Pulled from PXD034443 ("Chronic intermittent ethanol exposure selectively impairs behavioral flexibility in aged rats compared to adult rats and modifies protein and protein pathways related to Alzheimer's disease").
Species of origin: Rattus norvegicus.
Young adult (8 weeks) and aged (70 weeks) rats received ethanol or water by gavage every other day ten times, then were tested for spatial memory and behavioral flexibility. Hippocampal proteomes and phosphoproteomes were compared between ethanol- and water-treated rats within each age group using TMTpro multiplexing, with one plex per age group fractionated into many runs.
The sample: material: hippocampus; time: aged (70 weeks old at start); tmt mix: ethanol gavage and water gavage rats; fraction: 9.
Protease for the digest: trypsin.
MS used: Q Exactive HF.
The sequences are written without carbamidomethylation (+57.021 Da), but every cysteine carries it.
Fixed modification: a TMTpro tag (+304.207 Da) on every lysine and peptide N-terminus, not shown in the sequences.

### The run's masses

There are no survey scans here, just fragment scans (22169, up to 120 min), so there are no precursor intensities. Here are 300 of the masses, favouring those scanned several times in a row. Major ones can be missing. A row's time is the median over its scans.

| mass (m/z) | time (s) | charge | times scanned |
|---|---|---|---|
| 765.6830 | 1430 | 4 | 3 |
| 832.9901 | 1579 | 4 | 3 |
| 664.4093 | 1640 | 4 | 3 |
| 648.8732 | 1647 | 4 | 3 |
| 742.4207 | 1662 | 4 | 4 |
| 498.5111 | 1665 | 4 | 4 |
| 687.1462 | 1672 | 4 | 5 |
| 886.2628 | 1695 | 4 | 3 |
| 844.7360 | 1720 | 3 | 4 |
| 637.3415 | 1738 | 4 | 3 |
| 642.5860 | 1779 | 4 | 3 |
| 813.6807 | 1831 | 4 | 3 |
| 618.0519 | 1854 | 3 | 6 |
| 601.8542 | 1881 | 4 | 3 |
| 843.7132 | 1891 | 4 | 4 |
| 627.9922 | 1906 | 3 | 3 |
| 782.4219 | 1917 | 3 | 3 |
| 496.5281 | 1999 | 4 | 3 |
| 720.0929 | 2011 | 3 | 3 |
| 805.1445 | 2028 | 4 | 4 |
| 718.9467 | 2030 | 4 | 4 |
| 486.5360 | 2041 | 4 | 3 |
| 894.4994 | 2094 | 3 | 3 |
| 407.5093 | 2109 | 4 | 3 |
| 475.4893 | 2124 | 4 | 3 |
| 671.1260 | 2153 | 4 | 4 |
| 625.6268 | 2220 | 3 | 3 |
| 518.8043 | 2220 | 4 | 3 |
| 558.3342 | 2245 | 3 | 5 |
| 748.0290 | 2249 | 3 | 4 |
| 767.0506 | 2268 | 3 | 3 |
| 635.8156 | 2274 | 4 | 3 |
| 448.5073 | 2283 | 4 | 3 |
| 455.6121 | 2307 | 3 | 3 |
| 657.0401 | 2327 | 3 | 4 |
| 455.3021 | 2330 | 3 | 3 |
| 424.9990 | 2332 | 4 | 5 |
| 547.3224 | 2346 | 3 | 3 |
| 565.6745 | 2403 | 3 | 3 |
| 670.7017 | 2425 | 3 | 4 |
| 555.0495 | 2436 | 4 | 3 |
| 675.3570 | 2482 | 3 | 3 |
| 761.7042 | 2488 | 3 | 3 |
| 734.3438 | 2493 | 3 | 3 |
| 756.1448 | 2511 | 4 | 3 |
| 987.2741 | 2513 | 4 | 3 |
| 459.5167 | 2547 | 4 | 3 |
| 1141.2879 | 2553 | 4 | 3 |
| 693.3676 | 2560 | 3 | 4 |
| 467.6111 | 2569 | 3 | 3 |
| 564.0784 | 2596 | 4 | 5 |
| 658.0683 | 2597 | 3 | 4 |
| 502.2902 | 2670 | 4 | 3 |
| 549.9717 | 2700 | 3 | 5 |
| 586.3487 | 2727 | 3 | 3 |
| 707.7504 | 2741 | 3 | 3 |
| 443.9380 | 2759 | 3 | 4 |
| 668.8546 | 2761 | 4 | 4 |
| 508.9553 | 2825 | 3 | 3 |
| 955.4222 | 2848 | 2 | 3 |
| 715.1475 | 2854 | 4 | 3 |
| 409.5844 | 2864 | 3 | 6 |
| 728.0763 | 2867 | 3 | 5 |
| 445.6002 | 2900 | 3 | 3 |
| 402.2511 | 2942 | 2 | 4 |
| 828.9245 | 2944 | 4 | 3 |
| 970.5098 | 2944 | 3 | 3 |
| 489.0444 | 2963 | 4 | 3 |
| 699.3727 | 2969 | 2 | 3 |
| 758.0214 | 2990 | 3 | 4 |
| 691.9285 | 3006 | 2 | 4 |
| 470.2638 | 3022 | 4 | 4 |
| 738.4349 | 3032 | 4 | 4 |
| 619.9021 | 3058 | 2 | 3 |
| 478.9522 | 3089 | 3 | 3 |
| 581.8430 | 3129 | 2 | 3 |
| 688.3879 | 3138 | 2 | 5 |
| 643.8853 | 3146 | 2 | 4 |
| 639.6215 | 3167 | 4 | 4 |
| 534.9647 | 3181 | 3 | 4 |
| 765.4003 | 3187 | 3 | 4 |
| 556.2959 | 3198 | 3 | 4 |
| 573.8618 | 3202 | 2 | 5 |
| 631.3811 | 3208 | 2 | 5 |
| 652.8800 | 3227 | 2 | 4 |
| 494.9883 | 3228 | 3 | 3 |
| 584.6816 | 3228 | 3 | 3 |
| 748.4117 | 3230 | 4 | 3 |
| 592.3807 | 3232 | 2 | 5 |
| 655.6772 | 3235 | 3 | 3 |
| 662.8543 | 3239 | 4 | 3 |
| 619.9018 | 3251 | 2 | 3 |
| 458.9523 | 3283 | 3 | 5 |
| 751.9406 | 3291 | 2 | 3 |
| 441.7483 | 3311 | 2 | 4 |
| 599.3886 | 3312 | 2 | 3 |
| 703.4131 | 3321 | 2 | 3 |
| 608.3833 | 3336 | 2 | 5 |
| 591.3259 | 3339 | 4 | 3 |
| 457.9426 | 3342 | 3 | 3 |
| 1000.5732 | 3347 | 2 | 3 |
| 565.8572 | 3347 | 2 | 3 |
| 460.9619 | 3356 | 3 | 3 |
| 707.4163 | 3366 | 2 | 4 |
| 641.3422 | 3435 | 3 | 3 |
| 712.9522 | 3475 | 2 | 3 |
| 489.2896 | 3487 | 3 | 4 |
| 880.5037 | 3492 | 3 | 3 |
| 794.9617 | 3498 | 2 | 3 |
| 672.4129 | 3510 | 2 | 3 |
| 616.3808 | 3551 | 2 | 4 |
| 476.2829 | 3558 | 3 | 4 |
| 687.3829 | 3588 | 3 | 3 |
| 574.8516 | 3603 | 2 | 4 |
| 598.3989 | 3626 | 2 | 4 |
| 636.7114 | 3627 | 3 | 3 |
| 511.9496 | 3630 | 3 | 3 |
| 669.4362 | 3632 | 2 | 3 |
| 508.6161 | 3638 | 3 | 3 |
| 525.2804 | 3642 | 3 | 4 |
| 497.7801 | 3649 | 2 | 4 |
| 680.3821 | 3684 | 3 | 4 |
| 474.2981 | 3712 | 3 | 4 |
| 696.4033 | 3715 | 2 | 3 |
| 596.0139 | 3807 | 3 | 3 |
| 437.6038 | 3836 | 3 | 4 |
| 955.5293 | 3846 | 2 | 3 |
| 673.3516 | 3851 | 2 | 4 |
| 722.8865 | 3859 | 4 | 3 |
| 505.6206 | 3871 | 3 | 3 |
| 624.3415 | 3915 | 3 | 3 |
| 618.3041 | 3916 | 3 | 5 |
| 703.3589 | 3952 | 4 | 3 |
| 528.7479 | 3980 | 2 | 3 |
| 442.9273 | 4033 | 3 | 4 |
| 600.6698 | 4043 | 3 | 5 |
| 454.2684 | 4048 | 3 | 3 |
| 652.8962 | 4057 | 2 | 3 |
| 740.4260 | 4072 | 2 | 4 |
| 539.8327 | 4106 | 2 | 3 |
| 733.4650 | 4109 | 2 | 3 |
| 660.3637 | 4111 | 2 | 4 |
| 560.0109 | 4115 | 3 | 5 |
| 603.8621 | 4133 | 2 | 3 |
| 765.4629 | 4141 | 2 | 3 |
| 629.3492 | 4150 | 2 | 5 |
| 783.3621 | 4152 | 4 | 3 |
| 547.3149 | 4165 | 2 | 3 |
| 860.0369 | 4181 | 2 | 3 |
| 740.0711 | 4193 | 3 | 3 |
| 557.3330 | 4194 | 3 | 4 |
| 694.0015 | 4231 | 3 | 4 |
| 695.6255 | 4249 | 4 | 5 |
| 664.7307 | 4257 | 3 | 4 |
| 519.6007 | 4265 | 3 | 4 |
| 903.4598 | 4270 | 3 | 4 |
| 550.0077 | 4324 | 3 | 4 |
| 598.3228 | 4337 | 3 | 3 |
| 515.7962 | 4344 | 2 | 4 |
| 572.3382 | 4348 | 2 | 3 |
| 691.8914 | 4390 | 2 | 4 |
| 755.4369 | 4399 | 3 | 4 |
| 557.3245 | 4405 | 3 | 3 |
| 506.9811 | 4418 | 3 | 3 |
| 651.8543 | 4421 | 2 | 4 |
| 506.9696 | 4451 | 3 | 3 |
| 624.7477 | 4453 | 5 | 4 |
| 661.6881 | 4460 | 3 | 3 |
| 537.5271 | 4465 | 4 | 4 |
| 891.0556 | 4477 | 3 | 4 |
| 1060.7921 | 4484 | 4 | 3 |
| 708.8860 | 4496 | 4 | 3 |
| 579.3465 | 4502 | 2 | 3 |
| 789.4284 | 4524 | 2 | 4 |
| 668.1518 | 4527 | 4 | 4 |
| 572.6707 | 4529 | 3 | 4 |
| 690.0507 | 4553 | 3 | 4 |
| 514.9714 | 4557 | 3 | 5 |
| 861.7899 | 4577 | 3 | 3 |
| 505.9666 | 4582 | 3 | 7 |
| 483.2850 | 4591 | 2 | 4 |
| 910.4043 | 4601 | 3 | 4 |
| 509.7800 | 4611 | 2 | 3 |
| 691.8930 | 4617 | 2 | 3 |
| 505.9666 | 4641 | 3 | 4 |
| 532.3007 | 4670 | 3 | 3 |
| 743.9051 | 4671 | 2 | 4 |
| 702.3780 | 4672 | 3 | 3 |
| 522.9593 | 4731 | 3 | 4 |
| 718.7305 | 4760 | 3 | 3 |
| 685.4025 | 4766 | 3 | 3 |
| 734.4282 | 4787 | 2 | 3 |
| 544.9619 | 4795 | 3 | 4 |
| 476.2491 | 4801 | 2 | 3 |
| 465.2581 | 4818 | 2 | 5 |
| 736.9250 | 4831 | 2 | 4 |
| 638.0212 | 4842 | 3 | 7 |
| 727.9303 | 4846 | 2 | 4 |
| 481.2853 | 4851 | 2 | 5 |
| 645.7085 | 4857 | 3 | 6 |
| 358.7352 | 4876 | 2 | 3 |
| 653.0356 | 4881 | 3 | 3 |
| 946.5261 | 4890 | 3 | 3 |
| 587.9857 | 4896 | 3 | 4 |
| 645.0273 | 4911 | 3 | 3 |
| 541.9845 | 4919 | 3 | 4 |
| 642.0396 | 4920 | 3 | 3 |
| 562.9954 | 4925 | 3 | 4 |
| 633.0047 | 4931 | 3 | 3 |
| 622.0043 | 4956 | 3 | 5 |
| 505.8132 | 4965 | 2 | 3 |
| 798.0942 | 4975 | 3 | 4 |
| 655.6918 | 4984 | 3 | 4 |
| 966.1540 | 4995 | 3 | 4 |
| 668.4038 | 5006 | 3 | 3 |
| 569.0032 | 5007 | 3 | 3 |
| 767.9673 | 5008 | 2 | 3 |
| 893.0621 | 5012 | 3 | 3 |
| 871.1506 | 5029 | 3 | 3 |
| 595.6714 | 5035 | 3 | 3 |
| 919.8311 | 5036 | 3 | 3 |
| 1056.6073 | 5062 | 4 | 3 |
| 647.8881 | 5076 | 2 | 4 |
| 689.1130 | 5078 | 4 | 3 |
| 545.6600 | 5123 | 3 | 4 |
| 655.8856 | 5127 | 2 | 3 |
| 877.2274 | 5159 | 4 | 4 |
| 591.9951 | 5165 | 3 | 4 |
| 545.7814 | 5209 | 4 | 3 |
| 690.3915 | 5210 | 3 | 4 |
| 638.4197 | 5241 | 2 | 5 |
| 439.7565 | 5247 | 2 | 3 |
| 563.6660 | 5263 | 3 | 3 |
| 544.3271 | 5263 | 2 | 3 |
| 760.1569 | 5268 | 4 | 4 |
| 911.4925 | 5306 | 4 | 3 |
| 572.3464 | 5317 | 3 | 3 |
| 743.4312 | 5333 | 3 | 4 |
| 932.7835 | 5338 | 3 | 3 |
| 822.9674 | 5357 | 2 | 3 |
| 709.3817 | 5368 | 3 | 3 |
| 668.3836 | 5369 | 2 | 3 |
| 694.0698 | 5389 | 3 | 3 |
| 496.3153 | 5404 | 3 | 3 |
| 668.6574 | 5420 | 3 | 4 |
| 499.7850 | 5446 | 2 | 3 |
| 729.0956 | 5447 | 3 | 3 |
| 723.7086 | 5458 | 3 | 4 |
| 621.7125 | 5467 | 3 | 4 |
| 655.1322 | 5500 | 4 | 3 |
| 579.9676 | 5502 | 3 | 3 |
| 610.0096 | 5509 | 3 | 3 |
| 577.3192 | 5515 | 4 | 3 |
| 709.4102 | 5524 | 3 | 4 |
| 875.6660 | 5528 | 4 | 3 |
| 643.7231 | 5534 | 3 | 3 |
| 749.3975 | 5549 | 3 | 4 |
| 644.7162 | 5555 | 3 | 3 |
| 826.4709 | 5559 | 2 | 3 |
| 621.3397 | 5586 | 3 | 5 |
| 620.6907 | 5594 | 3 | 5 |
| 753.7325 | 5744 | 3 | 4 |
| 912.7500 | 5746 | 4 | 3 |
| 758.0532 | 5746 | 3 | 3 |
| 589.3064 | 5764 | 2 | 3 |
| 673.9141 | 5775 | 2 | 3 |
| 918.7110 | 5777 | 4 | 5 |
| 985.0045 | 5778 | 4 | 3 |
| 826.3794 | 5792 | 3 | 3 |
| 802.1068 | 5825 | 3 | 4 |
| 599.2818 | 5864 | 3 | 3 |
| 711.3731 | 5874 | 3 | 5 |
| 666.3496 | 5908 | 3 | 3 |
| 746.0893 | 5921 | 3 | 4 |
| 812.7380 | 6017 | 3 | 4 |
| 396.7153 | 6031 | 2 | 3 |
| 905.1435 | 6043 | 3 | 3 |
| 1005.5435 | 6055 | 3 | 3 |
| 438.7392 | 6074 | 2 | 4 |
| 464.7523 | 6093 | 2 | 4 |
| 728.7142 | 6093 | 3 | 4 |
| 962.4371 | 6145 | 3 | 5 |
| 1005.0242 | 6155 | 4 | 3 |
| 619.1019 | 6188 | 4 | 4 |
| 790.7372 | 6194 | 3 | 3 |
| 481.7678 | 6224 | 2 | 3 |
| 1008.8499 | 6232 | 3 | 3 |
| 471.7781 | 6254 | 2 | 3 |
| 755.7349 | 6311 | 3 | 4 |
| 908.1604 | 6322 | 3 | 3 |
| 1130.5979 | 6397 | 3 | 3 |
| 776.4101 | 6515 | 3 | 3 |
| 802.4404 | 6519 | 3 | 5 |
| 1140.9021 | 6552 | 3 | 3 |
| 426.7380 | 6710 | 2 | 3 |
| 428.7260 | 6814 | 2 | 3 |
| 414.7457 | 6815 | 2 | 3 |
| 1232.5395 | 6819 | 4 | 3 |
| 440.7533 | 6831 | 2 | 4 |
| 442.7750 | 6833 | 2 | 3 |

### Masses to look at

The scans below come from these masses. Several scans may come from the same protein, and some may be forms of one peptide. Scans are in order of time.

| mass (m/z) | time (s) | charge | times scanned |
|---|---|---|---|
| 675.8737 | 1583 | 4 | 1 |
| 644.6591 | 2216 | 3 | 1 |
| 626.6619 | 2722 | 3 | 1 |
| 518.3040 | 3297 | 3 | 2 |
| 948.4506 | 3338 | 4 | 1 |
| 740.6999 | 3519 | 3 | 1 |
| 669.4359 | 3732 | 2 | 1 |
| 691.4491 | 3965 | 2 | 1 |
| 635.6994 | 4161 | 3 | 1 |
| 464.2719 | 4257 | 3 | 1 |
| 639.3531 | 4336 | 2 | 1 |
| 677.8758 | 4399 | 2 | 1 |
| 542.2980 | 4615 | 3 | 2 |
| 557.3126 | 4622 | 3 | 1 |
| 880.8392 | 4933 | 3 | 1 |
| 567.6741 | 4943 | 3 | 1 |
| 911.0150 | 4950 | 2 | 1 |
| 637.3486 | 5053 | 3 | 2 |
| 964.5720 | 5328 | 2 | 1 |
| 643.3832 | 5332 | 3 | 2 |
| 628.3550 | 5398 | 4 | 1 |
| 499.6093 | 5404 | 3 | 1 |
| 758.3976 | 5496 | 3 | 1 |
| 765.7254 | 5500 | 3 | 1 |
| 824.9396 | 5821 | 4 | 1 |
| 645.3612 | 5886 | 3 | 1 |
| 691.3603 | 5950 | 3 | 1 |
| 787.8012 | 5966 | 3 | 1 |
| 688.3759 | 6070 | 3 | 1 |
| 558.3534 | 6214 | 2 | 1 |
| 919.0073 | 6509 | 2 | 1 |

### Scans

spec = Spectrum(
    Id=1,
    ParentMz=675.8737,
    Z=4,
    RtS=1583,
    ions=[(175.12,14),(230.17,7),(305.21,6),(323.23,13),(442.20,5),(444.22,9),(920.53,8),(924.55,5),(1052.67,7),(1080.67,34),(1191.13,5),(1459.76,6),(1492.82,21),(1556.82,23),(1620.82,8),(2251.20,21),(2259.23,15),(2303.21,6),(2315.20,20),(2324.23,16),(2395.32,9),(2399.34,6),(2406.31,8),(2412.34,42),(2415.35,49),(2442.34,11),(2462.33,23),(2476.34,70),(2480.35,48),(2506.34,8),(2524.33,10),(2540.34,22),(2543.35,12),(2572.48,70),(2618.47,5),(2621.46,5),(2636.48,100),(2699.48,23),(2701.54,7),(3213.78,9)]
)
Peak identities: y1+ +R = 175.12, y4+ +PGD = 444.22, y12+ = 1620.82, b4+ = 1080.67, y11-CH4SO+ = 1459.76, y12-CH4SO+ = 1556.82, a4+ = 1052.67, intact tag = 305.21
Sequence: SQQKPPQGM[Oxidation]AM[Oxidation]KPGDR [low]

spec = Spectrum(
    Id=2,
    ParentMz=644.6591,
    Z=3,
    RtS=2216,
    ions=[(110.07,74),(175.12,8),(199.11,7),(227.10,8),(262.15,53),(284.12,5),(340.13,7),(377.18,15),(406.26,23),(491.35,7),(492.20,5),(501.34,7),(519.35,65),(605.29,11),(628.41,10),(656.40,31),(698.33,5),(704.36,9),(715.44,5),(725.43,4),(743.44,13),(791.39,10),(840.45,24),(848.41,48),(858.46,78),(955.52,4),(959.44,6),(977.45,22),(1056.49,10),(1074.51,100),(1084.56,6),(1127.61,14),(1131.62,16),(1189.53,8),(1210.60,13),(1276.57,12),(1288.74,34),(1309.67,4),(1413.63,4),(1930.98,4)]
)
Peak identities: y1+ +R = 175.12, y2+ +S = 262.15, y3+ +D = 377.18, y4+ +D = 492.20, y5+ +I = 605.29, y6+ +V = 704.36, y7+ +S = 791.39, y8+ +G = 848.41, y9+ +E = 977.45, y10+ +P = 1074.51, y11+ +D = 1189.53, y12+ +S = 1276.57, y13+ +H = 1413.63, b1+ +T = 406.26, b2+ +L = 519.35, b3+ +H = 656.40, b4+ +S = 743.44, b5+ +D = 858.46, b6+ +P = 955.52, b7+ +E = 1084.56, y9-H2O+ = 959.44, y10-H2O+ = 1056.49, b2-H2O+ = 501.34, b4-H2O+ = 725.43, b5-H2O+ = 840.45, b9-H2O+ = 1210.60, b10-H2O+ = 1309.67, a2+ = 491.35, a3+ = 628.41, a4+ = 715.44, internal PE-CO = 199.11, internal PE = 227.10, internal PEG = 284.12, internal HSD = 340.13, immonium H = 110.07
Sequence: TLHSDPEGSVIDDSR [high]

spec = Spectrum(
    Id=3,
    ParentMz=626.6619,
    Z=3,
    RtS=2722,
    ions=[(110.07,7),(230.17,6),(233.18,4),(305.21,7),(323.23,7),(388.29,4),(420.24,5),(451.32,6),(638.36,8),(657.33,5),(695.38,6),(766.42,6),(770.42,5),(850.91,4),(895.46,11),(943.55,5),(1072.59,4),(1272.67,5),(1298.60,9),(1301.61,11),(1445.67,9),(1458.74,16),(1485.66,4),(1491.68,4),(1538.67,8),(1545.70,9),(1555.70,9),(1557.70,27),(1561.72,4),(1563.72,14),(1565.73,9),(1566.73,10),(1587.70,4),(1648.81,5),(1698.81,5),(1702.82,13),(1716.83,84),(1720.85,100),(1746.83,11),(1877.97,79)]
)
Peak identities: none
Sequence: unknown

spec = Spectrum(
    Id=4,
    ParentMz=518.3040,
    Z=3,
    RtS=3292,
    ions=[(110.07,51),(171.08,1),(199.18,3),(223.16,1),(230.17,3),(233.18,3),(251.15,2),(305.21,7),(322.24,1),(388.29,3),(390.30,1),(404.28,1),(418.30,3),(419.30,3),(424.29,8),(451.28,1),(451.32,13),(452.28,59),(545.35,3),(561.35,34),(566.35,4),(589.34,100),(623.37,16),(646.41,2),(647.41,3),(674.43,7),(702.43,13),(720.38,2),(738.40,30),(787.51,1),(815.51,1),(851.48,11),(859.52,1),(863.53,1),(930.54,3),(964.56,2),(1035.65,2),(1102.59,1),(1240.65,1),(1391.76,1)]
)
Peak identities: y1+ +K = 451.32, y2+ +D = 566.35, y3+ +G = 623.37, y4+ +D = 738.40, y5+ +I = 851.48, y6+ +L = 964.56, b1+ +F = 452.28, b2+ +H = 589.34, b3+ +L = 702.43, b4+ +I = 815.51, b5+ +D = 930.54, b7+ +GD = 1102.59, y4-H2O+ = 720.38, a1+ = 424.29, a2+ = 561.35, a3+ = 674.43, a4+ = 787.51, internal HL-CO = 223.16, internal HL = 251.15, immonium H = 110.07, intact tag = 305.21
Sequence: FHLIDGDK [high]

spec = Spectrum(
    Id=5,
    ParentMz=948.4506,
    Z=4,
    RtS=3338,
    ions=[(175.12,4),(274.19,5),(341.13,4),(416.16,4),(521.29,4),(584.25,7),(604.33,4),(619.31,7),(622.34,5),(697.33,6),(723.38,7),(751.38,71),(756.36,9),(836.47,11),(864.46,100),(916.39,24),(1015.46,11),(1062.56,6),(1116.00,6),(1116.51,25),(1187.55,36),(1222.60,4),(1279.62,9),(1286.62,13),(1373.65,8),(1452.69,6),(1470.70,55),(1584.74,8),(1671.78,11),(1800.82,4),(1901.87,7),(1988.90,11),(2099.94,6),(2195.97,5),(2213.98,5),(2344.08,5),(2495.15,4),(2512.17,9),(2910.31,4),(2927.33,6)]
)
Peak identities: y1+ +R = 175.12, y2+ +V = 274.19, y5+ +SEE = 619.31, y6+ +H = 756.36, y7+ +C = 916.39, y8+ +V = 1015.46, y9+ +T = 1116.51, y10+ +A = 1187.55, y11+ +V = 1286.62, y12+ +S = 1373.65, y13+ +P = 1470.70, y14+ +N = 1584.74, y15+ +S = 1671.78, y16+ +E = 1800.82, y17+ +T = 1901.87, y18+ +S = 1988.90, y20++ +NQ = 1116.00, y21+ +L = 2344.08, y23+ +PA = 2512.17, y27+ = 2927.33, b2+ +SE = 521.29, b3+ +T = 622.34, b4+ +E = 751.38, b5+ +I = 864.46, b7+ +PT = 1062.56, b8+ +C = 1222.60, b9+ +G = 1279.62, y13-H2O+ = 1452.69, y19-NH3+ = 2099.94, y20-NH3+ = 2213.98, y23-NH3+ = 2495.15, y27-NH3+ = 2910.31, b3-H2O+ = 604.33, a4+ = 723.38, a5+ = 836.47, internal PTCG = 416.16, internal PTCGPA = 584.25
Sequence: SETEIPTCGPALNQSTESNPSVATVCHSEEVR [high]

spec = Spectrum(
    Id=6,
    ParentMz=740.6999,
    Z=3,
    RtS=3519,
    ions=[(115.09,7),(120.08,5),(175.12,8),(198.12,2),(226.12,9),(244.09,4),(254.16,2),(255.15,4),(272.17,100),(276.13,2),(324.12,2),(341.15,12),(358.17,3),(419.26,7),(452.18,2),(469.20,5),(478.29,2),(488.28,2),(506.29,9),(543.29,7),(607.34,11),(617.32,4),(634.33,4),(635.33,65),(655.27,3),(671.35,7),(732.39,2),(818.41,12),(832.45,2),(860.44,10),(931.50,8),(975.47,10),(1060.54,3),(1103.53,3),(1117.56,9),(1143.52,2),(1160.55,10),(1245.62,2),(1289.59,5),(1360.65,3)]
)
Peak identities: y1+ +R = 175.12, y2+ +P = 272.17, y5+ +GVD = 543.29, y6+ +Q = 671.35, y7+ +F = 818.41, y8+ +L = 931.50, y9+ +E = 1060.54, y10+ +G = 1117.56, y11+ +Q = 1245.62, y12+ +D = 1360.65, b1+ +N = 419.26, b2+ +S = 506.29, b3+ +E = 635.33, b4+ +P = 732.39, b5+ +Q = 860.44, b6+ +D = 975.47, b7+ +Q = 1103.53, b8+ +G = 1160.55, b9+ +E = 1289.59, y2-H2O+ = 254.16, y2-NH3+ = 255.15, b2-H2O+ = 488.28, b3-H2O+ = 617.32, b8-NH3+ = 1143.52, a2+ = 478.29, a3+ = 607.34, a5+ = 832.45, internal PQ-CO = 198.12, internal PQ = 226.12, internal QD = 244.09, internal FQ = 276.13, internal PQD = 341.15, internal PQDQ = 469.20, internal PQDQGE = 655.27, immonium F = 120.08
Sequence: NSEPQDQGELFQGVDPR [high]

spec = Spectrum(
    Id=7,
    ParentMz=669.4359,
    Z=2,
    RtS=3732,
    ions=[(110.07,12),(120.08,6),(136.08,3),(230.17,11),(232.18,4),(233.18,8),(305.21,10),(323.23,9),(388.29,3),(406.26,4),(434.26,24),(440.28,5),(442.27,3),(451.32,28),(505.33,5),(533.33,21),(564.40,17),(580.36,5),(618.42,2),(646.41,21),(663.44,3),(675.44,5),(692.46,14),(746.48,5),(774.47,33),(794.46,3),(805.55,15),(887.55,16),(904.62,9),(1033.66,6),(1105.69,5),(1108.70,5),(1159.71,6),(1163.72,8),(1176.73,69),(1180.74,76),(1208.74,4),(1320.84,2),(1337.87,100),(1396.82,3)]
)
Peak identities: y1+ +K = 451.32, y2+ +I = 564.40, y4+ +GA = 692.46, y5+ +I = 805.55, y6+ +V = 904.62, b1+ +E = 434.26, b2+ +V = 533.33, b3+ +I = 646.41, b5+ +GA = 774.47, b6+ +I = 887.55, y4-NH3+ = 675.44, a1+ = 406.26, a2+ = 505.33, a3+ = 618.42, a5+ = 746.48, prec+ = 1337.87, intact tag = 305.21
Sequence: EVIGAIK [very low] or EVLGALK [very low]
These differ only by I and L, which have the same mass.

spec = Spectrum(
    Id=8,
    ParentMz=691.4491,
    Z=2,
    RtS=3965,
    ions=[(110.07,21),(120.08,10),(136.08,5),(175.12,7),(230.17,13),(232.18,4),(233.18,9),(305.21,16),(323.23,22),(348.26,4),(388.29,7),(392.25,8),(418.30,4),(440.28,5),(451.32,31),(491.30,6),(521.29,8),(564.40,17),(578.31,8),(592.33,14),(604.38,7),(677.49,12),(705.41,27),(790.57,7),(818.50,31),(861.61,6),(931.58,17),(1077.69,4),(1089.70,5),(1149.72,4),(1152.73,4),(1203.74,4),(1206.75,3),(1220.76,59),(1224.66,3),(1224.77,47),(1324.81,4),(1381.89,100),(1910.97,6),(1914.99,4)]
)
Peak identities: y1+ +K = 451.32, y2+ +L = 564.40, y3+ +I = 677.49, y4+ +L = 790.57, y5+ +A = 861.61, b1+ +S = 392.25, b2+ +E = 521.29, b3+ +A = 592.33, b4+ +L = 705.41, b5+ +I = 818.50, b6+ +L = 931.58, prec+ = 1381.89, intact tag = 305.21
Sequence: SEALILK [medium] or SEALLLK [very low]
These differ only by I and L, which have the same mass.

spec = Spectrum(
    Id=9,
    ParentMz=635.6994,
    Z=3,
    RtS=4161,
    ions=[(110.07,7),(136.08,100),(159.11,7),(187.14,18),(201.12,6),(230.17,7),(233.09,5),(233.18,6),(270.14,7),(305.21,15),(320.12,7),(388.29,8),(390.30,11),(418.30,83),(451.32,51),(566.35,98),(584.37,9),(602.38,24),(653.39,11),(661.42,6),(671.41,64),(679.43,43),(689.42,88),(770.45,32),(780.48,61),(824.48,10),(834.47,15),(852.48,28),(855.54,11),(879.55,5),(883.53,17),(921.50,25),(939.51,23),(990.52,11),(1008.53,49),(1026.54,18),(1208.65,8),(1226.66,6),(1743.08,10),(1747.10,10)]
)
Peak identities: y1+ +K = 451.32, y2+ +D = 566.35, y3+ +L = 679.43, y4+ +T = 780.48, y5+ +V = 879.55, b1+ +L = 418.30, b3+ +PS = 602.38, b4+ +S = 689.42, b5+ +Y = 852.48, b6+ +S = 939.51, b7+ +S = 1026.54, b9+ +VT = 1226.66, y3-H2O+ = 661.42, b3-H2O+ = 584.37, b4-H2O+ = 671.41, b5-H2O+ = 834.47, b6-H2O+ = 921.50, b7-H2O+ = 1008.53, b9-H2O+ = 1208.65, a1+ = 390.30, a5+ = 824.48, internal VT = 201.12, immonium Y = 136.08, intact tag = 305.21
Sequence: LPSSYSSVTLDK [high]

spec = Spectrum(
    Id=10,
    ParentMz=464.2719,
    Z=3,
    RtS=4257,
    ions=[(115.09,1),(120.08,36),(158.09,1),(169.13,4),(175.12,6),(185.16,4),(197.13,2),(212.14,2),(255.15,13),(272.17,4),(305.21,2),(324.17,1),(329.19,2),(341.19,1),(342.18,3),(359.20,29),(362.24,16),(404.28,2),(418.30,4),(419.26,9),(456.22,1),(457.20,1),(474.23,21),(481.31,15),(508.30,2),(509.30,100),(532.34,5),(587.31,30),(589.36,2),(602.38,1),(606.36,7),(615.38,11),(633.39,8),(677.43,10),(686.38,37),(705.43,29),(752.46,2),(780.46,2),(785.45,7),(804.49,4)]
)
Peak identities: y1+ +R = 175.12, y2+ +P = 272.17, y3+ +S = 359.20, y4+ +D = 474.23, y5+ +L = 587.31, y6+ +V = 686.38, y7+ +V = 785.45, b1+ +G = 362.24, b2+ +F = 509.30, b3+ +P = 606.36, b4+ +V = 705.43, b5+ +V = 804.49, y1-NH3+ = 158.09, y2-NH3+ = 255.15, y3-H2O+ = 341.19, y3-NH3+ = 342.18, y4-H2O+ = 456.22, y4-NH3+ = 457.20, a2+ = 481.31, a4+ = 677.43, internal PV-CO = 169.13, internal PV = 197.13, immonium F = 120.08, intact tag = 305.21
Sequence: GFPVVLDSPR [high]

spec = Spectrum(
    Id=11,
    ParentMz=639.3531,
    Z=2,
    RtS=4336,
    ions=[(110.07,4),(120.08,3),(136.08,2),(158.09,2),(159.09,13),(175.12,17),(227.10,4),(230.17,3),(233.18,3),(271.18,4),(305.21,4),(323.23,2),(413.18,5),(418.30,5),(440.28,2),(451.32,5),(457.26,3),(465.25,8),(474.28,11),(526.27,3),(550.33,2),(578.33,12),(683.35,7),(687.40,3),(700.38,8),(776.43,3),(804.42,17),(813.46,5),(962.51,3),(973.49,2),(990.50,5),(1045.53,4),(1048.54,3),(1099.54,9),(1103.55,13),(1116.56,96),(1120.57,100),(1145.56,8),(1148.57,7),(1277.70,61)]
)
Peak identities: y1+ +R = 175.12, y3+ +WL = 474.28, y5+ +PE = 700.38, y6+ +L = 813.46, b1+ +C = 465.25, b2+ +L = 578.33, b4+ +PE = 804.42, b5+ +W = 990.50, y1-NH3+ = 158.09, y2-NH3+ = 271.18, y3-NH3+ = 457.26, y5-NH3+ = 683.35, a2+ = 550.33, a4+ = 776.43, a5+ = 962.51, prec+ = 1277.70, internal PEW = 413.18, internal LPEW = 526.27, immonium W = 159.09, intact tag = 305.21
Sequence: CLPEWLR [high]

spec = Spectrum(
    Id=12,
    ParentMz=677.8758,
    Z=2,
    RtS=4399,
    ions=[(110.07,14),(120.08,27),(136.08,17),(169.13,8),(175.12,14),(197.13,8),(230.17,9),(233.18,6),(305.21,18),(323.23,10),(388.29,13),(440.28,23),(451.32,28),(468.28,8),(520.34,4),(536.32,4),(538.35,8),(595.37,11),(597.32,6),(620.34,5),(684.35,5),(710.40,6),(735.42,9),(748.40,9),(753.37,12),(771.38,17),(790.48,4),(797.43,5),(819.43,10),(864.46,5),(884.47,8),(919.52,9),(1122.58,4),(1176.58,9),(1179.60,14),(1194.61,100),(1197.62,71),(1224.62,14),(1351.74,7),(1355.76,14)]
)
Peak identities: y1+ +R = 175.12, y4+ +LTF = 536.32, y6+ +QA = 735.42, y7+ +E = 864.46, b2+ +WE = 620.34, b3+ +Q = 748.40, b4+ +A = 819.43, immonium F = 120.08, intact tag = 305.21
Sequence: WEQALTFR [fairly high]

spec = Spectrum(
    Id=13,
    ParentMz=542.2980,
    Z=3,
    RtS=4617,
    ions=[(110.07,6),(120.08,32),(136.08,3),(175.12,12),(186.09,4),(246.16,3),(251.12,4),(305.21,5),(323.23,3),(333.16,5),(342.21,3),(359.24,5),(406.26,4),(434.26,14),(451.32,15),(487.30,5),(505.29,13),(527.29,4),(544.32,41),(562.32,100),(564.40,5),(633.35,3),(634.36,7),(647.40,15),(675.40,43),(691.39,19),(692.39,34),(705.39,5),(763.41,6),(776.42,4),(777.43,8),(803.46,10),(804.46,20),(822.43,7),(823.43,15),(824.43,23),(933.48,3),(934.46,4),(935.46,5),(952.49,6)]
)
Peak identities: y1+ +R = 175.12, y2+ +A = 246.16, y3+ +L = 359.24, y4+ +Q = 487.30, y5+ +G = 544.32, y6+ +F = 691.39, y7+ +M = 822.43, b1+ +E = 434.26, b2+ +A = 505.29, b3+ +G = 562.32, b4+ +L = 675.40, b5+ +Q = 803.46, y3-NH3+ = 342.21, y5-NH3+ = 527.29, a1+ = 406.26, a4+ = 647.40, internal GQ = 186.09, internal FGQ = 333.16, immonium F = 120.08, intact tag = 305.21
Sequence: EAGLQMFGQLAR [high]

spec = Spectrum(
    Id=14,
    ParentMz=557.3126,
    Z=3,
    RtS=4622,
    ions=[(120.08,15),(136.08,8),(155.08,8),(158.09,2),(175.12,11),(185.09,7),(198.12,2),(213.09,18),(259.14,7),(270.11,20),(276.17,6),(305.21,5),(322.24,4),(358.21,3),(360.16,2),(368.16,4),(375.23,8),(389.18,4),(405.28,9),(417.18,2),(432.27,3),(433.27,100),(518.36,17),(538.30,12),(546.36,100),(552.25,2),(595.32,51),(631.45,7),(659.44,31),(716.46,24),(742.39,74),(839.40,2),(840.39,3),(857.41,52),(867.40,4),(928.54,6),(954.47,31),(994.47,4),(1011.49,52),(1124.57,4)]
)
Peak identities: y1+ +R = 175.12, y2+ +T = 276.17, y3+ +V = 375.23, y4+ +Y = 538.30, y5+ +G = 595.32, y6+ +F = 742.39, y7+ +D = 857.41, y8+ +P = 954.47, y9+ +G = 1011.49, y10+ +L = 1124.57, b1+ +Q = 433.27, b2+ +L = 546.36, b3+ +L = 659.44, b4+ +G = 716.46, b6+ +PD = 928.54, y1-NH3+ = 158.09, y2-NH3+ = 259.14, y3-NH3+ = 358.21, y7-H2O+ = 839.40, y7-NH3+ = 840.39, y9-NH3+ = 994.47, a1+ = 405.28, a2+ = 518.36, a3+ = 631.45, internal GP = 155.08, internal PD-CO = 185.09, internal PD = 213.09, internal GPD = 270.11, internal PDF = 360.16, internal FGY = 368.16, internal GPDF = 417.18, immonium F = 120.08, immonium Y = 136.08, intact tag = 305.21
Sequence: QLLGPDFGYVTR [high]

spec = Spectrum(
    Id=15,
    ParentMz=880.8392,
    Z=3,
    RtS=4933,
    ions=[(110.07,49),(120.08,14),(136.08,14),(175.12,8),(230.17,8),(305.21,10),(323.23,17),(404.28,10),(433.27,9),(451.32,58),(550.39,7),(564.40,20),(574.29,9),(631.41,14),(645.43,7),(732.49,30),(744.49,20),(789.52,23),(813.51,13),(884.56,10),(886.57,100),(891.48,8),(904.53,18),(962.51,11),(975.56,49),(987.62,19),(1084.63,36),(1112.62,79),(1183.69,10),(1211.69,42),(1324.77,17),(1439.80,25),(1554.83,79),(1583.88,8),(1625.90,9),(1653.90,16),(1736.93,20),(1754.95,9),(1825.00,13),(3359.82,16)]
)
Peak identities: y1+ +K = 451.32, y2+ +I = 564.40, y4+ +PA = 732.49, y5+ +G = 789.52, y6+ +P = 886.57, y7+ +T = 987.62, b1+ +V = 404.28, b3+ +IN = 631.41, b4+ +I = 744.49, b5+ +C = 904.53, b6+ +A = 975.56, b7+ +H = 1112.62, b8+ +V = 1211.69, b9+ +L = 1324.77, b10+ +D = 1439.80, b11+ +D = 1554.83, b12+ +V = 1653.90, b13+ +T = 1754.95, y9-H2O+ = 1183.69, b13-H2O+ = 1736.93, a7+ = 1084.63, a12+ = 1625.90, immonium H = 110.07, intact tag = 305.21
Sequence: VINICAHVLDDVTPGPAIK [high]

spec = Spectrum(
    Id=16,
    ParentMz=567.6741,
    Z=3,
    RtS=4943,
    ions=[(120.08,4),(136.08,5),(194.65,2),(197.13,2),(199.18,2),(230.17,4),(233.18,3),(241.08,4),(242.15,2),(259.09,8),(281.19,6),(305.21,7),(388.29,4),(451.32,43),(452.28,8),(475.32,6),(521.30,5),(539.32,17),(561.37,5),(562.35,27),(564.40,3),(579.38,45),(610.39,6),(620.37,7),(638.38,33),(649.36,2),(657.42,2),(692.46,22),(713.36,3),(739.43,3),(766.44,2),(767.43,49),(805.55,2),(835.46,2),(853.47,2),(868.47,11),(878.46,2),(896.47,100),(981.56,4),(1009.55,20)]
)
Peak identities: y1+ +K = 451.32, y2+ +Q = 579.38, y3+ +I = 692.46, y4+ +I = 805.55, b1+ +F = 452.28, b2+ +S = 539.32, b3+ +V = 638.38, b4+ +E = 767.43, b5+ +E = 896.47, b6+ +I = 1009.55, y2-H2O+ = 561.37, y2-NH3+ = 562.35, b2-H2O+ = 521.30, b3-H2O+ = 620.37, b5-H2O+ = 878.46, a3+ = 610.39, a4+ = 739.43, a5+ = 868.47, a6+ = 981.56, internal EE-H2O = 241.08, internal IQ = 242.15, internal EE = 259.09, immonium F = 120.08, intact tag = 305.21
Sequence: FSVEEIIQK [high]

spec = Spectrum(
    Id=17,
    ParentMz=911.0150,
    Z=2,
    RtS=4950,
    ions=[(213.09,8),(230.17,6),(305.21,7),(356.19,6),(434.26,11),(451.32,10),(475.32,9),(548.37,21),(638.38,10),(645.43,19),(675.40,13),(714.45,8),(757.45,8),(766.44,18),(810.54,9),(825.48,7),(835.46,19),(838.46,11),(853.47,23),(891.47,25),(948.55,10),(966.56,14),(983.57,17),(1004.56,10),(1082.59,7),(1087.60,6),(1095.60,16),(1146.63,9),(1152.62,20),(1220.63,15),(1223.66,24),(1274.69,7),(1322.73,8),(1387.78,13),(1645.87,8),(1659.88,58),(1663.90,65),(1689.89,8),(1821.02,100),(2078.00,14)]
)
Peak identities: y9+ = 983.57, y10+ +Y = 1146.63, y11+ +Q = 1274.69, y12+ +I = 1387.78, b1+ +E = 434.26, b3+ +IQ = 675.40, b4+ +Y = 838.46, b6+ +PF = 1082.59, y3-NH3+ = 356.19, prec+ = 1821.02, intact tag = 305.21
Sequence: EIQYPFLGPVPTR [fairly high]

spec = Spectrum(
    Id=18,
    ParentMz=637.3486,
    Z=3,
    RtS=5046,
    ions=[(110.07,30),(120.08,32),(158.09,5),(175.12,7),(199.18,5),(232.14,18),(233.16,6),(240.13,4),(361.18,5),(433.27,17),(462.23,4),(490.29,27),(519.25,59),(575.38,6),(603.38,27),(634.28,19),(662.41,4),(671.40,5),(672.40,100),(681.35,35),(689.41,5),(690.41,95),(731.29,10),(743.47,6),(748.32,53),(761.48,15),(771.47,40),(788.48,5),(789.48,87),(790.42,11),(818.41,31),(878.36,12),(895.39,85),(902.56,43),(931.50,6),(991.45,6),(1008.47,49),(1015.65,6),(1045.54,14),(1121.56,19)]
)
Peak identities: y1+ +R = 175.12, y2+ +G = 232.14, y3+ +E = 361.18, y4+ +T = 462.23, y5+ +G = 519.25, y6+ +D = 634.28, y7+ +N = 748.32, y8+ +F = 895.39, y9+ +L = 1008.47, y10+ +L = 1121.56, b1+ +Q = 433.27, b2+ +G = 490.29, b3+ +L = 603.38, b4+ +S = 690.41, b5+ +V = 789.48, b6+ +L = 902.56, b7+ +L = 1015.65, y1-NH3+ = 158.09, y7-NH3+ = 731.29, y8-NH3+ = 878.36, y9-NH3+ = 991.45, b4-H2O+ = 672.40, b5-H2O+ = 771.47, a3+ = 575.38, a4+ = 662.41, a5+ = 761.48, immonium F = 120.08
Sequence: QGLSVLLFNDGTEGR [high]

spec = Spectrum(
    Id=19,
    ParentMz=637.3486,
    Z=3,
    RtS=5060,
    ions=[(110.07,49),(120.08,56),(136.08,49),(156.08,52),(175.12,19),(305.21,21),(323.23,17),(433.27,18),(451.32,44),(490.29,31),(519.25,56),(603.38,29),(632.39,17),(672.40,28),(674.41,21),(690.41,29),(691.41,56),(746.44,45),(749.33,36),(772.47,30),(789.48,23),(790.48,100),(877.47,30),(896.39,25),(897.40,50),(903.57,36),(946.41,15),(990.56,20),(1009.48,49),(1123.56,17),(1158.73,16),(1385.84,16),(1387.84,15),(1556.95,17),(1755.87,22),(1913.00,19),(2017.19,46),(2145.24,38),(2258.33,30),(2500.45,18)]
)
Same precursor as scan 18 and at about the same time. The peaks in common include that scan's b1+, b2+, b3+, b4+, b5+, y1+ and y5+.
Peak identities: y1+ +R = 175.12, y5+ = 519.25, b1+ +Q = 433.27, b2+ +G = 490.29, b3+ +L = 603.38, b4+ +S = 690.41, b5+ +V = 789.48, b4-H2O+ = 672.40, immonium F = 120.08, intact tag = 305.21
Sequence: QGLSVLLFNDGTEGR [high]

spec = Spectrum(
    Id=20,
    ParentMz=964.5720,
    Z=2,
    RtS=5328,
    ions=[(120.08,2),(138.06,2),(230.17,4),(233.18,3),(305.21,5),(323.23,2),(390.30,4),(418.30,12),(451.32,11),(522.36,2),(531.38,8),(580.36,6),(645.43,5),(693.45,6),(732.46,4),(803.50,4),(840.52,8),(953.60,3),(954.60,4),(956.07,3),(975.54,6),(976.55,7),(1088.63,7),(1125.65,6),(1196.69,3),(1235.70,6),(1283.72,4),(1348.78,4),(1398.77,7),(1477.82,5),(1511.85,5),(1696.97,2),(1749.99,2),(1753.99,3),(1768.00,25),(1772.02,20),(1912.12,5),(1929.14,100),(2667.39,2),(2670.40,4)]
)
Peak identities: y1+ +K = 451.32, y2+ +E = 580.36, y3+ +L = 693.45, y4+ +F = 840.52, y5+ +I = 953.60, y7+ +GD = 1125.65, y8+ +A = 1196.69, y9+ +S = 1283.72, b1+ +L = 418.30, b2+ +I = 531.38, b3+ +N = 645.43, b4+ +S = 732.46, b5+ +A = 803.50, b7+ +GD = 975.54, b8+ +I = 1088.63, b9+ +F = 1235.70, b10+ +L = 1348.78, b11+ +E = 1477.82, a1+ = 390.30, immonium F = 120.08, intact tag = 305.21, b7+ isotope = 976.55
Sequence: LINSAGDIFLEK [high]

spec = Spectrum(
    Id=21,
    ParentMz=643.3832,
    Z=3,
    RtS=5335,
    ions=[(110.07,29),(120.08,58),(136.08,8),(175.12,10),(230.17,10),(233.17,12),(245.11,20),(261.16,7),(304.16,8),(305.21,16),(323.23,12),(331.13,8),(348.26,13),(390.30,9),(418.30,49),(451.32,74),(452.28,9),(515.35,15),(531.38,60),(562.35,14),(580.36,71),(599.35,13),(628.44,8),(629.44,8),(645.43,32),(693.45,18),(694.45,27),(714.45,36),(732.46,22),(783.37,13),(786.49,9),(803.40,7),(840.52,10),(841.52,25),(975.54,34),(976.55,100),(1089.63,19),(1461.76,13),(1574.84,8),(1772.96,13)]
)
Same neutral mass as scan 20, at another charge and at about the same time. The peaks in common include that scan's b2+, b3+, b4+, b7+, y1+, y2+, y3+ and y4+.
Peak identities: y1+ +K = 451.32, y2+ +E = 580.36, y3+ +L = 693.45, y4+ +F = 840.52, b1+ +L = 418.30, b2+ +I = 531.38, b3+ +N = 645.43, b4+ +S = 732.46, b7+ +AGD = 975.54, y2-H2O+ = 562.35, b4-H2O+ = 714.45, a1+ = 390.30, internal IF-CO = 233.17, internal IF = 261.16, internal SAGD = 331.13, immonium F = 120.08, intact tag = 305.21
Sequence: LINSAGDIFLEK [high]

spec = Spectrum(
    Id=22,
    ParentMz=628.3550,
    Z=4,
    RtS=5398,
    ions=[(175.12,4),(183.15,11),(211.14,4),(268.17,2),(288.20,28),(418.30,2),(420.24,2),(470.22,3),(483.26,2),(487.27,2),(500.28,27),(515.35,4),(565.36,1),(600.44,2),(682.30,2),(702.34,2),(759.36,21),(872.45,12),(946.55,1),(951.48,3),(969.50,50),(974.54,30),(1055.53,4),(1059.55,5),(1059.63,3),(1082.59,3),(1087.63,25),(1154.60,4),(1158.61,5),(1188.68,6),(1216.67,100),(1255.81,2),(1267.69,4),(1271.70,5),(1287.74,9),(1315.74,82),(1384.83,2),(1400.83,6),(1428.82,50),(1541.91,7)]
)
Peak identities: none
Sequence: not identified

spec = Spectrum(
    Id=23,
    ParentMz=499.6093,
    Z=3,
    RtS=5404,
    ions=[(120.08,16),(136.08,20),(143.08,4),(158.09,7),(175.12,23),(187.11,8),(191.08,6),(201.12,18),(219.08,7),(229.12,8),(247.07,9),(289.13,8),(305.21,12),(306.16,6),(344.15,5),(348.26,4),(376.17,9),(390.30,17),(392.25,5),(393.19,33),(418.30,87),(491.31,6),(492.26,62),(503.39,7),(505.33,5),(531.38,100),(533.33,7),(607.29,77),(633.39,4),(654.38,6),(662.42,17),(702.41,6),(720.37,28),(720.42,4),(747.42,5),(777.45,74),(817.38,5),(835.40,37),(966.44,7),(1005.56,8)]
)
Peak identities: y1+ +R = 175.12, y2+ +M = 306.16, y3+ +S = 393.19, y4+ +V = 492.26, y5+ +D = 607.29, y6+ +L = 720.37, y7+ +D = 835.40, y8+ +M = 966.44, b1+ +L = 418.30, b2+ +L = 531.38, b3+ +M = 662.42, b4+ +D = 777.45, b6+ +LD = 1005.56, y1-NH3+ = 158.09, y2-NH3+ = 289.13, y3-NH3+ = 376.17, y7-H2O+ = 817.38, a1+ = 390.30, a2+ = 503.39, internal VS = 187.11, internal SM-CO = 191.08, internal DL-CO = 201.12, internal SM = 219.08, internal DL = 229.12, internal MD = 247.07, internal DLD = 344.15, intact tag = 305.21
Sequence: LLMDLDVSMR [high]

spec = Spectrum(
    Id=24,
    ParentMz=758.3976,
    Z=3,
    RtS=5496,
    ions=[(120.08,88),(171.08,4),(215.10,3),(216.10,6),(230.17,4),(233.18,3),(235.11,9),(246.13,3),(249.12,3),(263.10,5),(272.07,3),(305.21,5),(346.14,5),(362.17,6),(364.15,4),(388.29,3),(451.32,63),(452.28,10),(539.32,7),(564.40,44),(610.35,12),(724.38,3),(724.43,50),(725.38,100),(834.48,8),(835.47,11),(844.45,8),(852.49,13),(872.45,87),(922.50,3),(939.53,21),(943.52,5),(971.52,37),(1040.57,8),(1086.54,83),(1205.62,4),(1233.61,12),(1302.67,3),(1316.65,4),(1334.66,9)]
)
Peak identities: y1+ +K = 451.32, y2+ +L = 564.40, y3+ +C = 724.43, y4+ +Q = 852.49, y5+ +S = 939.53, y6+ +T = 1040.57, y8+ +DF = 1302.67, b1+ +F = 452.28, b2+ +S = 539.32, b3+ +A = 610.35, b4+ +D = 725.38, b5+ +F = 872.45, b6+ +V = 971.52, b7+ +D = 1086.54, b8+ +F = 1233.61, b9+ +T = 1334.66, y4-H2O+ = 834.48, y4-NH3+ = 835.47, y5-NH3+ = 922.50, b9-H2O+ = 1316.65, a5+ = 844.45, a6+ = 943.52, a8+ = 1205.62, internal VD = 215.10, internal SQ = 216.10, internal DF-CO = 235.11, internal FT = 249.12, internal DF = 263.10, internal DFT-H2O = 346.14, internal DFV = 362.17, internal DFT = 364.15, immonium F = 120.08, intact tag = 305.21
Sequence: FSADFVDFTSQCLK [high]

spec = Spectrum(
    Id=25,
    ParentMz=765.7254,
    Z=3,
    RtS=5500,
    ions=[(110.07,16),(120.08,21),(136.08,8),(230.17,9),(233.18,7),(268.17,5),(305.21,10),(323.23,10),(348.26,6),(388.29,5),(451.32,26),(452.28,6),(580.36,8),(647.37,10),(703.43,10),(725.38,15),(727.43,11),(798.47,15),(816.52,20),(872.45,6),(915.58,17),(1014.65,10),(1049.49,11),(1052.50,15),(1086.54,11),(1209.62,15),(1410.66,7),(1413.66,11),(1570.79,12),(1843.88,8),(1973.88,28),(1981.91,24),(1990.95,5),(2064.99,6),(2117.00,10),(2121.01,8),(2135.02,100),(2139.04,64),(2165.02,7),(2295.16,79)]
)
Peak identities: none
Sequence: no reliable match

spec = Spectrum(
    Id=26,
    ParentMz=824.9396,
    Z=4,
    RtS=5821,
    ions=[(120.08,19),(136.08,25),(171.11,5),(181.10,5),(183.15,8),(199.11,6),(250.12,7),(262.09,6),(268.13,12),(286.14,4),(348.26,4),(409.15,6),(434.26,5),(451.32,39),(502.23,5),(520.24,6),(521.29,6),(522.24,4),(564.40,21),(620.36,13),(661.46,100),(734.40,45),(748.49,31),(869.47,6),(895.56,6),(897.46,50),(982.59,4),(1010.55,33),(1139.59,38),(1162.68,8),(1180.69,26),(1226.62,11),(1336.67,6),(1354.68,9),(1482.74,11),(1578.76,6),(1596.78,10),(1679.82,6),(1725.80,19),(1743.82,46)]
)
Peak identities: y1+ +K = 451.32, y2+ +L = 564.40, y3+ +P = 661.46, y4+ +S = 748.49, y5+ +F = 895.56, y6+ +S = 982.59, y8+ +PT = 1180.69, b1+ +E = 434.26, b2+ +S = 521.29, b3+ +V = 620.36, b4+ +N = 734.40, b5+ +Y = 897.46, b6+ +L = 1010.55, b7+ +E = 1139.59, b8+ +S = 1226.62, b9+ +Q = 1354.68, b10+ +Q = 1482.74, b11+ +N = 1596.78, b12+ +M[Oxidation] = 1743.82, y8-H2O+ = 1162.68, b9-H2O+ = 1336.67, b11-H2O+ = 1578.76, b12-CH4SO+ = 1679.82, b12-H2O+ = 1725.80, a5+ = 869.47, internal PT-CO = 171.11, internal PT-H2O = 181.10, internal PT = 199.11, internal NM[Oxidation] = 262.09, internal PTS-H2O = 268.13, internal PTS = 286.14, internal NM[Oxidation]F = 409.15, internal NYLE = 520.24, internal NM[Oxidation]FL = 522.24, immonium F = 120.08, immonium Y = 136.08
Sequence: ESVNYLESQQNM[Oxidation]FLIPTSFSPLK [high]

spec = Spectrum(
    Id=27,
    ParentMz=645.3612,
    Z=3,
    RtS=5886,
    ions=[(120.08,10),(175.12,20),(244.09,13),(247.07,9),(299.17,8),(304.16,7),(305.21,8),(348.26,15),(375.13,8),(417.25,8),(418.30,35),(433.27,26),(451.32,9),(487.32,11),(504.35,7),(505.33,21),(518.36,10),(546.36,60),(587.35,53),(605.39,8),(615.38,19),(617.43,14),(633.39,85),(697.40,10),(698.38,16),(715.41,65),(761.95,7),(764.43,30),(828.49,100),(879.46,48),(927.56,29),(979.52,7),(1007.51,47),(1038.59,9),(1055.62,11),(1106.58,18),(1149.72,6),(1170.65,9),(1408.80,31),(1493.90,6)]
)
Peak identities: y1+ +R = 175.12, y2+ +E = 304.16, y3+ +I = 417.25, y5+ +GL = 587.35, y6+ +Q = 715.41, y7+ +I = 828.49, y8+ +V = 927.56, y9+ +Q = 1055.62, y10+ +D = 1170.65, b1+ +L = 418.30, b2+ +S = 505.33, b3+ +Q = 633.39, b4+ +M = 764.43, b5+ +D = 879.46, b6+ +Q = 1007.51, b7+ +V = 1106.58, y6-H2O+ = 697.40, y6-NH3+ = 698.38, y9-NH3+ = 1038.59, b2-H2O+ = 487.32, b3-H2O+ = 615.38, a3+ = 605.39, a6+ = 979.52, internal DQ = 244.09, internal MD = 247.07, internal IQG = 299.17, internal QMD = 375.13, intact tag = 305.21
Sequence: LSQMDQVIQGLIER [high]

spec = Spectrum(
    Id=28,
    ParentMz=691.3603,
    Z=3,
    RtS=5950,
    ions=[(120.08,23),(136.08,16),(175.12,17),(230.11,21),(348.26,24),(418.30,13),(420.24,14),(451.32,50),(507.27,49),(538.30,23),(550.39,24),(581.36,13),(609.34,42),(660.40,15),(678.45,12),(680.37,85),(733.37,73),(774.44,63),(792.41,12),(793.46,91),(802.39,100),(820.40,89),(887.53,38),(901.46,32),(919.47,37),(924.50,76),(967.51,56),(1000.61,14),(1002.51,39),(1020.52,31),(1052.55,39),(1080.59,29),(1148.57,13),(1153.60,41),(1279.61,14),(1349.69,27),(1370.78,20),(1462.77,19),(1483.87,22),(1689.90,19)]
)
Peak identities: y1+ +R = 175.12, y4+ +YLS = 538.30, y5+ +A = 609.34, y6+ +A = 680.37, y7+ +L = 793.46, y8+ +M = 924.50, y9+ +Q = 1052.55, y10+ +T = 1153.60, b1+ +D = 420.24, b2+ +S = 507.27, b4+ +PE = 733.37, b5+ +S = 820.40, b6+ +V = 919.47, b7+ +T = 1020.52, b8+ +Q = 1148.57, b9+ +M = 1279.61, b5-H2O+ = 802.39, b6-H2O+ = 901.46, b7-H2O+ = 1002.51, a5+ = 792.41, internal TQ = 230.11, immonium Y = 136.08
Sequence: DSPESVTQMLAAYLSR [high]

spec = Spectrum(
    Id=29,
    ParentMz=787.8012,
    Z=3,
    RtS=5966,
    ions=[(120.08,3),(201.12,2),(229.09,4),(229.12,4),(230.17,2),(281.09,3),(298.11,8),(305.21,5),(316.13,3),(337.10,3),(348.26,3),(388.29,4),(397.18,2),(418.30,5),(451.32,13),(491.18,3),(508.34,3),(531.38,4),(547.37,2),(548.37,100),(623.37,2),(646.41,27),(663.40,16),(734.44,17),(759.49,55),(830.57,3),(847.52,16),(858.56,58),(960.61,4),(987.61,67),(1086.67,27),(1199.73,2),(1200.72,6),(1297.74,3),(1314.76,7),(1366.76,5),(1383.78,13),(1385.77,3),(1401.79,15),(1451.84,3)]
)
Peak identities: y1+ +K = 451.32, y2+ +P = 548.37, y3+ +D = 663.40, y4+ +A = 734.44, y5+ +L = 847.52, y6+ +I = 960.61, b1+ +L = 418.30, b2+ +L = 531.38, b3+ +D = 646.41, b4+ +L = 759.49, b5+ +V = 858.56, b6+ +E = 987.61, b7+ +V = 1086.67, b8+ +N = 1200.72, b9+ +N = 1314.76, b10+ +S = 1401.79, b9-NH3+ = 1297.74, b10-H2O+ = 1383.78, a5+ = 830.57, internal SI = 201.12, internal NN = 229.09, internal LD = 229.12, internal NNS-H2O = 298.11, internal NNS = 316.13, intact tag = 305.21
Sequence: LLDLVEVNNSILADPK [high]

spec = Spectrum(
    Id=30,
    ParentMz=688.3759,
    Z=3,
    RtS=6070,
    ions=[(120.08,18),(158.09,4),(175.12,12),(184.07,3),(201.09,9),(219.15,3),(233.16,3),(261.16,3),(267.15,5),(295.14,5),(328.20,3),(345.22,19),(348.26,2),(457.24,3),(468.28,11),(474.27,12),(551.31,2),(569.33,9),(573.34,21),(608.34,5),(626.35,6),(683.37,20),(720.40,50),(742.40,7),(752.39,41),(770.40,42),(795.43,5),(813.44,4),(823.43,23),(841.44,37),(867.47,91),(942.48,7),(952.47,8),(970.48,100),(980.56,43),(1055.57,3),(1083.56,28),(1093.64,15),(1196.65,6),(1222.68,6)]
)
Peak identities: y1+ +R = 175.12, y3+ +GL = 345.22, y4+ +E = 474.27, y5+ +V = 573.34, y6+ +F = 720.40, y7+ +F = 867.47, y8+ +L = 980.56, y9+ +L = 1093.64, y10+ +E = 1222.68, b1+ +Y = 468.28, b2+ +T = 569.33, b3+ +G = 626.35, b4+ +G = 683.37, b5+ +S = 770.40, b6+ +A = 841.44, b7+ +E = 970.48, b8+ +L = 1083.56, b9+ +L = 1196.65, y1-NH3+ = 158.09, y3-NH3+ = 328.20, y4-NH3+ = 457.24, b2-H2O+ = 551.31, b3-H2O+ = 608.34, b5-H2O+ = 752.39, b6-H2O+ = 823.43, b7-H2O+ = 952.47, a5+ = 742.40, a6+ = 813.44, a7+ = 942.48, a8+ = 1055.57, internal AE = 201.09, internal LF-CO = 233.16, internal LF = 261.16, internal FF-CO = 267.15, internal FF = 295.14, immonium F = 120.08
Sequence: YTGGSAELLFFVEGLR [high]

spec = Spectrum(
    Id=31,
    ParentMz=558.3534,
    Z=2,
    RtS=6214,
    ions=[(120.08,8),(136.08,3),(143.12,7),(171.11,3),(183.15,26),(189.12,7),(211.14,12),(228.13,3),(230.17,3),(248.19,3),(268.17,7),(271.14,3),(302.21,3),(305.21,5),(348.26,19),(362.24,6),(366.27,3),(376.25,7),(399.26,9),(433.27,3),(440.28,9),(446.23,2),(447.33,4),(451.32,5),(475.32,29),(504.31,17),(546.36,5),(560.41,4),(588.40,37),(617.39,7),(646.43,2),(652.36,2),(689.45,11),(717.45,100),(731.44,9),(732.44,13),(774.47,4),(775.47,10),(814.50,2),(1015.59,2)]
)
Peak identities: y2+ +GL = 189.12, y3+ +L = 302.21, y4+ +P = 399.26, b1+ +G = 362.24, b2+ +L = 475.32, b3+ +L = 588.40, b4+ +E = 717.45, b5+ +P = 814.50, y2-H2O+ = 171.11, a2+ = 447.33, a3+ = 560.41, a4+ = 689.45, internal PL-CO = 183.15, internal PL = 211.14, internal PLG = 268.17, intact tag = 305.21
Sequence: GLLEPLGL [high]

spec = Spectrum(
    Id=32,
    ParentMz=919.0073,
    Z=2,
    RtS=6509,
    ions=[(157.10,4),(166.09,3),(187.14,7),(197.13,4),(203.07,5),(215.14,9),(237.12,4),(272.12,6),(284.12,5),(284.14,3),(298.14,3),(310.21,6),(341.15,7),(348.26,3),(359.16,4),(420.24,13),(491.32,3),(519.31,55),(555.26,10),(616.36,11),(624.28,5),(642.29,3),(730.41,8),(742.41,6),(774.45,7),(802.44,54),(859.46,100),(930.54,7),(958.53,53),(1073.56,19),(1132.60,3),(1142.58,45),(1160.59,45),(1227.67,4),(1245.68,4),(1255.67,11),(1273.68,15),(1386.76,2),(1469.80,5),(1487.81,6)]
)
Peak identities: y1+ +F = 166.09, y2+ +A = 237.12, b1+ +D = 420.24, b2+ +V = 519.31, b3+ +P = 616.36, b4+ +W = 802.44, b5+ +G = 859.46, b6+ +V = 958.53, b7+ +D = 1073.56, b8+ +S = 1160.59, b9+ +L = 1273.68, b10+ +I = 1386.76, b11+ +T = 1487.81, b8-H2O+ = 1142.58, b9-H2O+ = 1255.67, b11-H2O+ = 1469.80, a2+ = 491.32, a4+ = 774.45, a6+ = 930.54, a8+ = 1132.60, a9+ = 1245.68, internal GV = 157.10, internal IT-CO = 187.14, internal VP = 197.13, internal DS = 203.07, internal IT = 215.14, internal GVD = 272.12, internal PW = 284.14, internal GVDS = 359.16, internal PWGVD = 555.26, internal PWGVDS = 642.29
Sequence: DVPWGVDSLITLAF [high]

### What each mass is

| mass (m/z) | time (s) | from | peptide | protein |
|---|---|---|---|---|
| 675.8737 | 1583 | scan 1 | SQQKPPQGM[Oxidation]AM[Oxidation]KPGDR (uncertain) | Pgm3, if the peptide is right |
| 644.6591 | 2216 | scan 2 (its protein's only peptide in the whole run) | TLHSDPEGSVIDDSR | Aip (rests on one peptide) |
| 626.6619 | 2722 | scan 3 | unknown | - |
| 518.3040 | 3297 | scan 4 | FHLIDGDK | Pgm3 |
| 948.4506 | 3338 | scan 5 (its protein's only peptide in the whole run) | SETEIPTCGPALNQSTESNPSVATVCHSEEVR | Pja2 (rests on one peptide) |
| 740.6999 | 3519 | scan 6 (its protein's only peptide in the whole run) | NSEPQDQGELFQGVDPR | Vgf (rests on one peptide) |
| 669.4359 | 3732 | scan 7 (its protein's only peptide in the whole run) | EVIGAIK (only a guess) | Or10p1, if the peptide is right (rests on one peptide) |
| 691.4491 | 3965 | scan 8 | SEALILK (I or L uncertain) | Mtfmt (or a close relative) |
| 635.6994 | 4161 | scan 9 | LPSSYSSVTLDK | Arhgap32 |
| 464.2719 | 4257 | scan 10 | GFPVVLDSPR | Padi2 |
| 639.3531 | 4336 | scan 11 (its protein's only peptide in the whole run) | CLPEWLR | Rab30 (rests on one peptide) |
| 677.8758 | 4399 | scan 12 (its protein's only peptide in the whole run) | WEQALTFR | Miga1 (rests on one peptide) |
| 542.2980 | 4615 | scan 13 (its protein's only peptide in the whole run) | EAGLQMFGQLAR | Ube4a (rests on one peptide) |
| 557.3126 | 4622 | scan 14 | QLLGPDFGYVTR | Padi2 |
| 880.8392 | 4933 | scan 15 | VINICAHVLDDVTPGPAIK | Htt |
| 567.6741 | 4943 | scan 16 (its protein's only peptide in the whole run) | FSVEEIIQK | Lxn (rests on one peptide) |
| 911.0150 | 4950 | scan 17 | EIQYPFLGPVPTR | Naa25 |
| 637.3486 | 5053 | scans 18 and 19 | QGLSVLLFNDGTEGR | Pgm3 |
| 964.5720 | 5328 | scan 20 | LINSAGDIFLEK | Ap3m2 |
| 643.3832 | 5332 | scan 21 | LINSAGDIFLEK | Ap3m2 |
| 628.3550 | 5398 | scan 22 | unknown | - |
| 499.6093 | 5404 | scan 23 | LLMDLDVSMR | Map2k6 |
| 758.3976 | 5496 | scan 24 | FSADFVDFTSQCLK | Map2k6 |
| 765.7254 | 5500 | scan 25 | unknown | - |
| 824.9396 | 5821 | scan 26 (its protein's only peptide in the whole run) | ESVNYLESQQNM[Oxidation]FLIPTSFSPLK | Nipsnap3b (rests on one peptide) |
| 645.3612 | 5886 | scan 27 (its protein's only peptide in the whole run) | LSQMDQVIQGLIER | Pigo (rests on one peptide) |
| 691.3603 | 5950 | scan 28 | DSPESVTQMLAAYLSR | Arhgap32 |
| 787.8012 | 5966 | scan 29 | LLDLVEVNNSILADPK | Mtfmt |
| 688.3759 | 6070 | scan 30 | YTGGSAELLFFVEGLR | Padi2 |
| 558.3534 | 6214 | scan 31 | GLLEPLGL | Padi2 |
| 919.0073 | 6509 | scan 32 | DVPWGVDSLITLAF | Fscn1 |

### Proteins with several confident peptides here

- Scans 4, 18 and 19: 2 peptides of Phosphoacetylglucosamine mutase (Pgm3, A6I1U8). These scans cover residues 230-244 and 293-300 of its 552 residues. Scan 1 may belong here too.
- Scans 8 and 29: 2 peptides of Methionyl-tRNA formyltransferase, mitochondrial (Mtfmt, Q5I0C5). These scans cover residues 126-132 and 280-295 of its 385 residues. 1 of the peptides could also come from a close relative.
- Scans 9 and 28: 2 peptides of Rho GTPase activating protein 32 (Arhgap32, A0ABK0LN08). These scans cover residues 231-246 and 1109-1120 of its 2112 residues.
- Scans 10, 14, 30 and 31: 4 peptides of Protein-arginine deiminase type-2 (Padi2, P20717). These scans cover residues 241-256, 364-373, 384-395 and 620-627 of its 665 residues.
- Scans 23 and 24: 2 peptides of mitogen-activated protein kinase kinase (Map2k6, A0ABK0M3C5). These scans cover residues 97-106 and 284-297 of its 335 residues.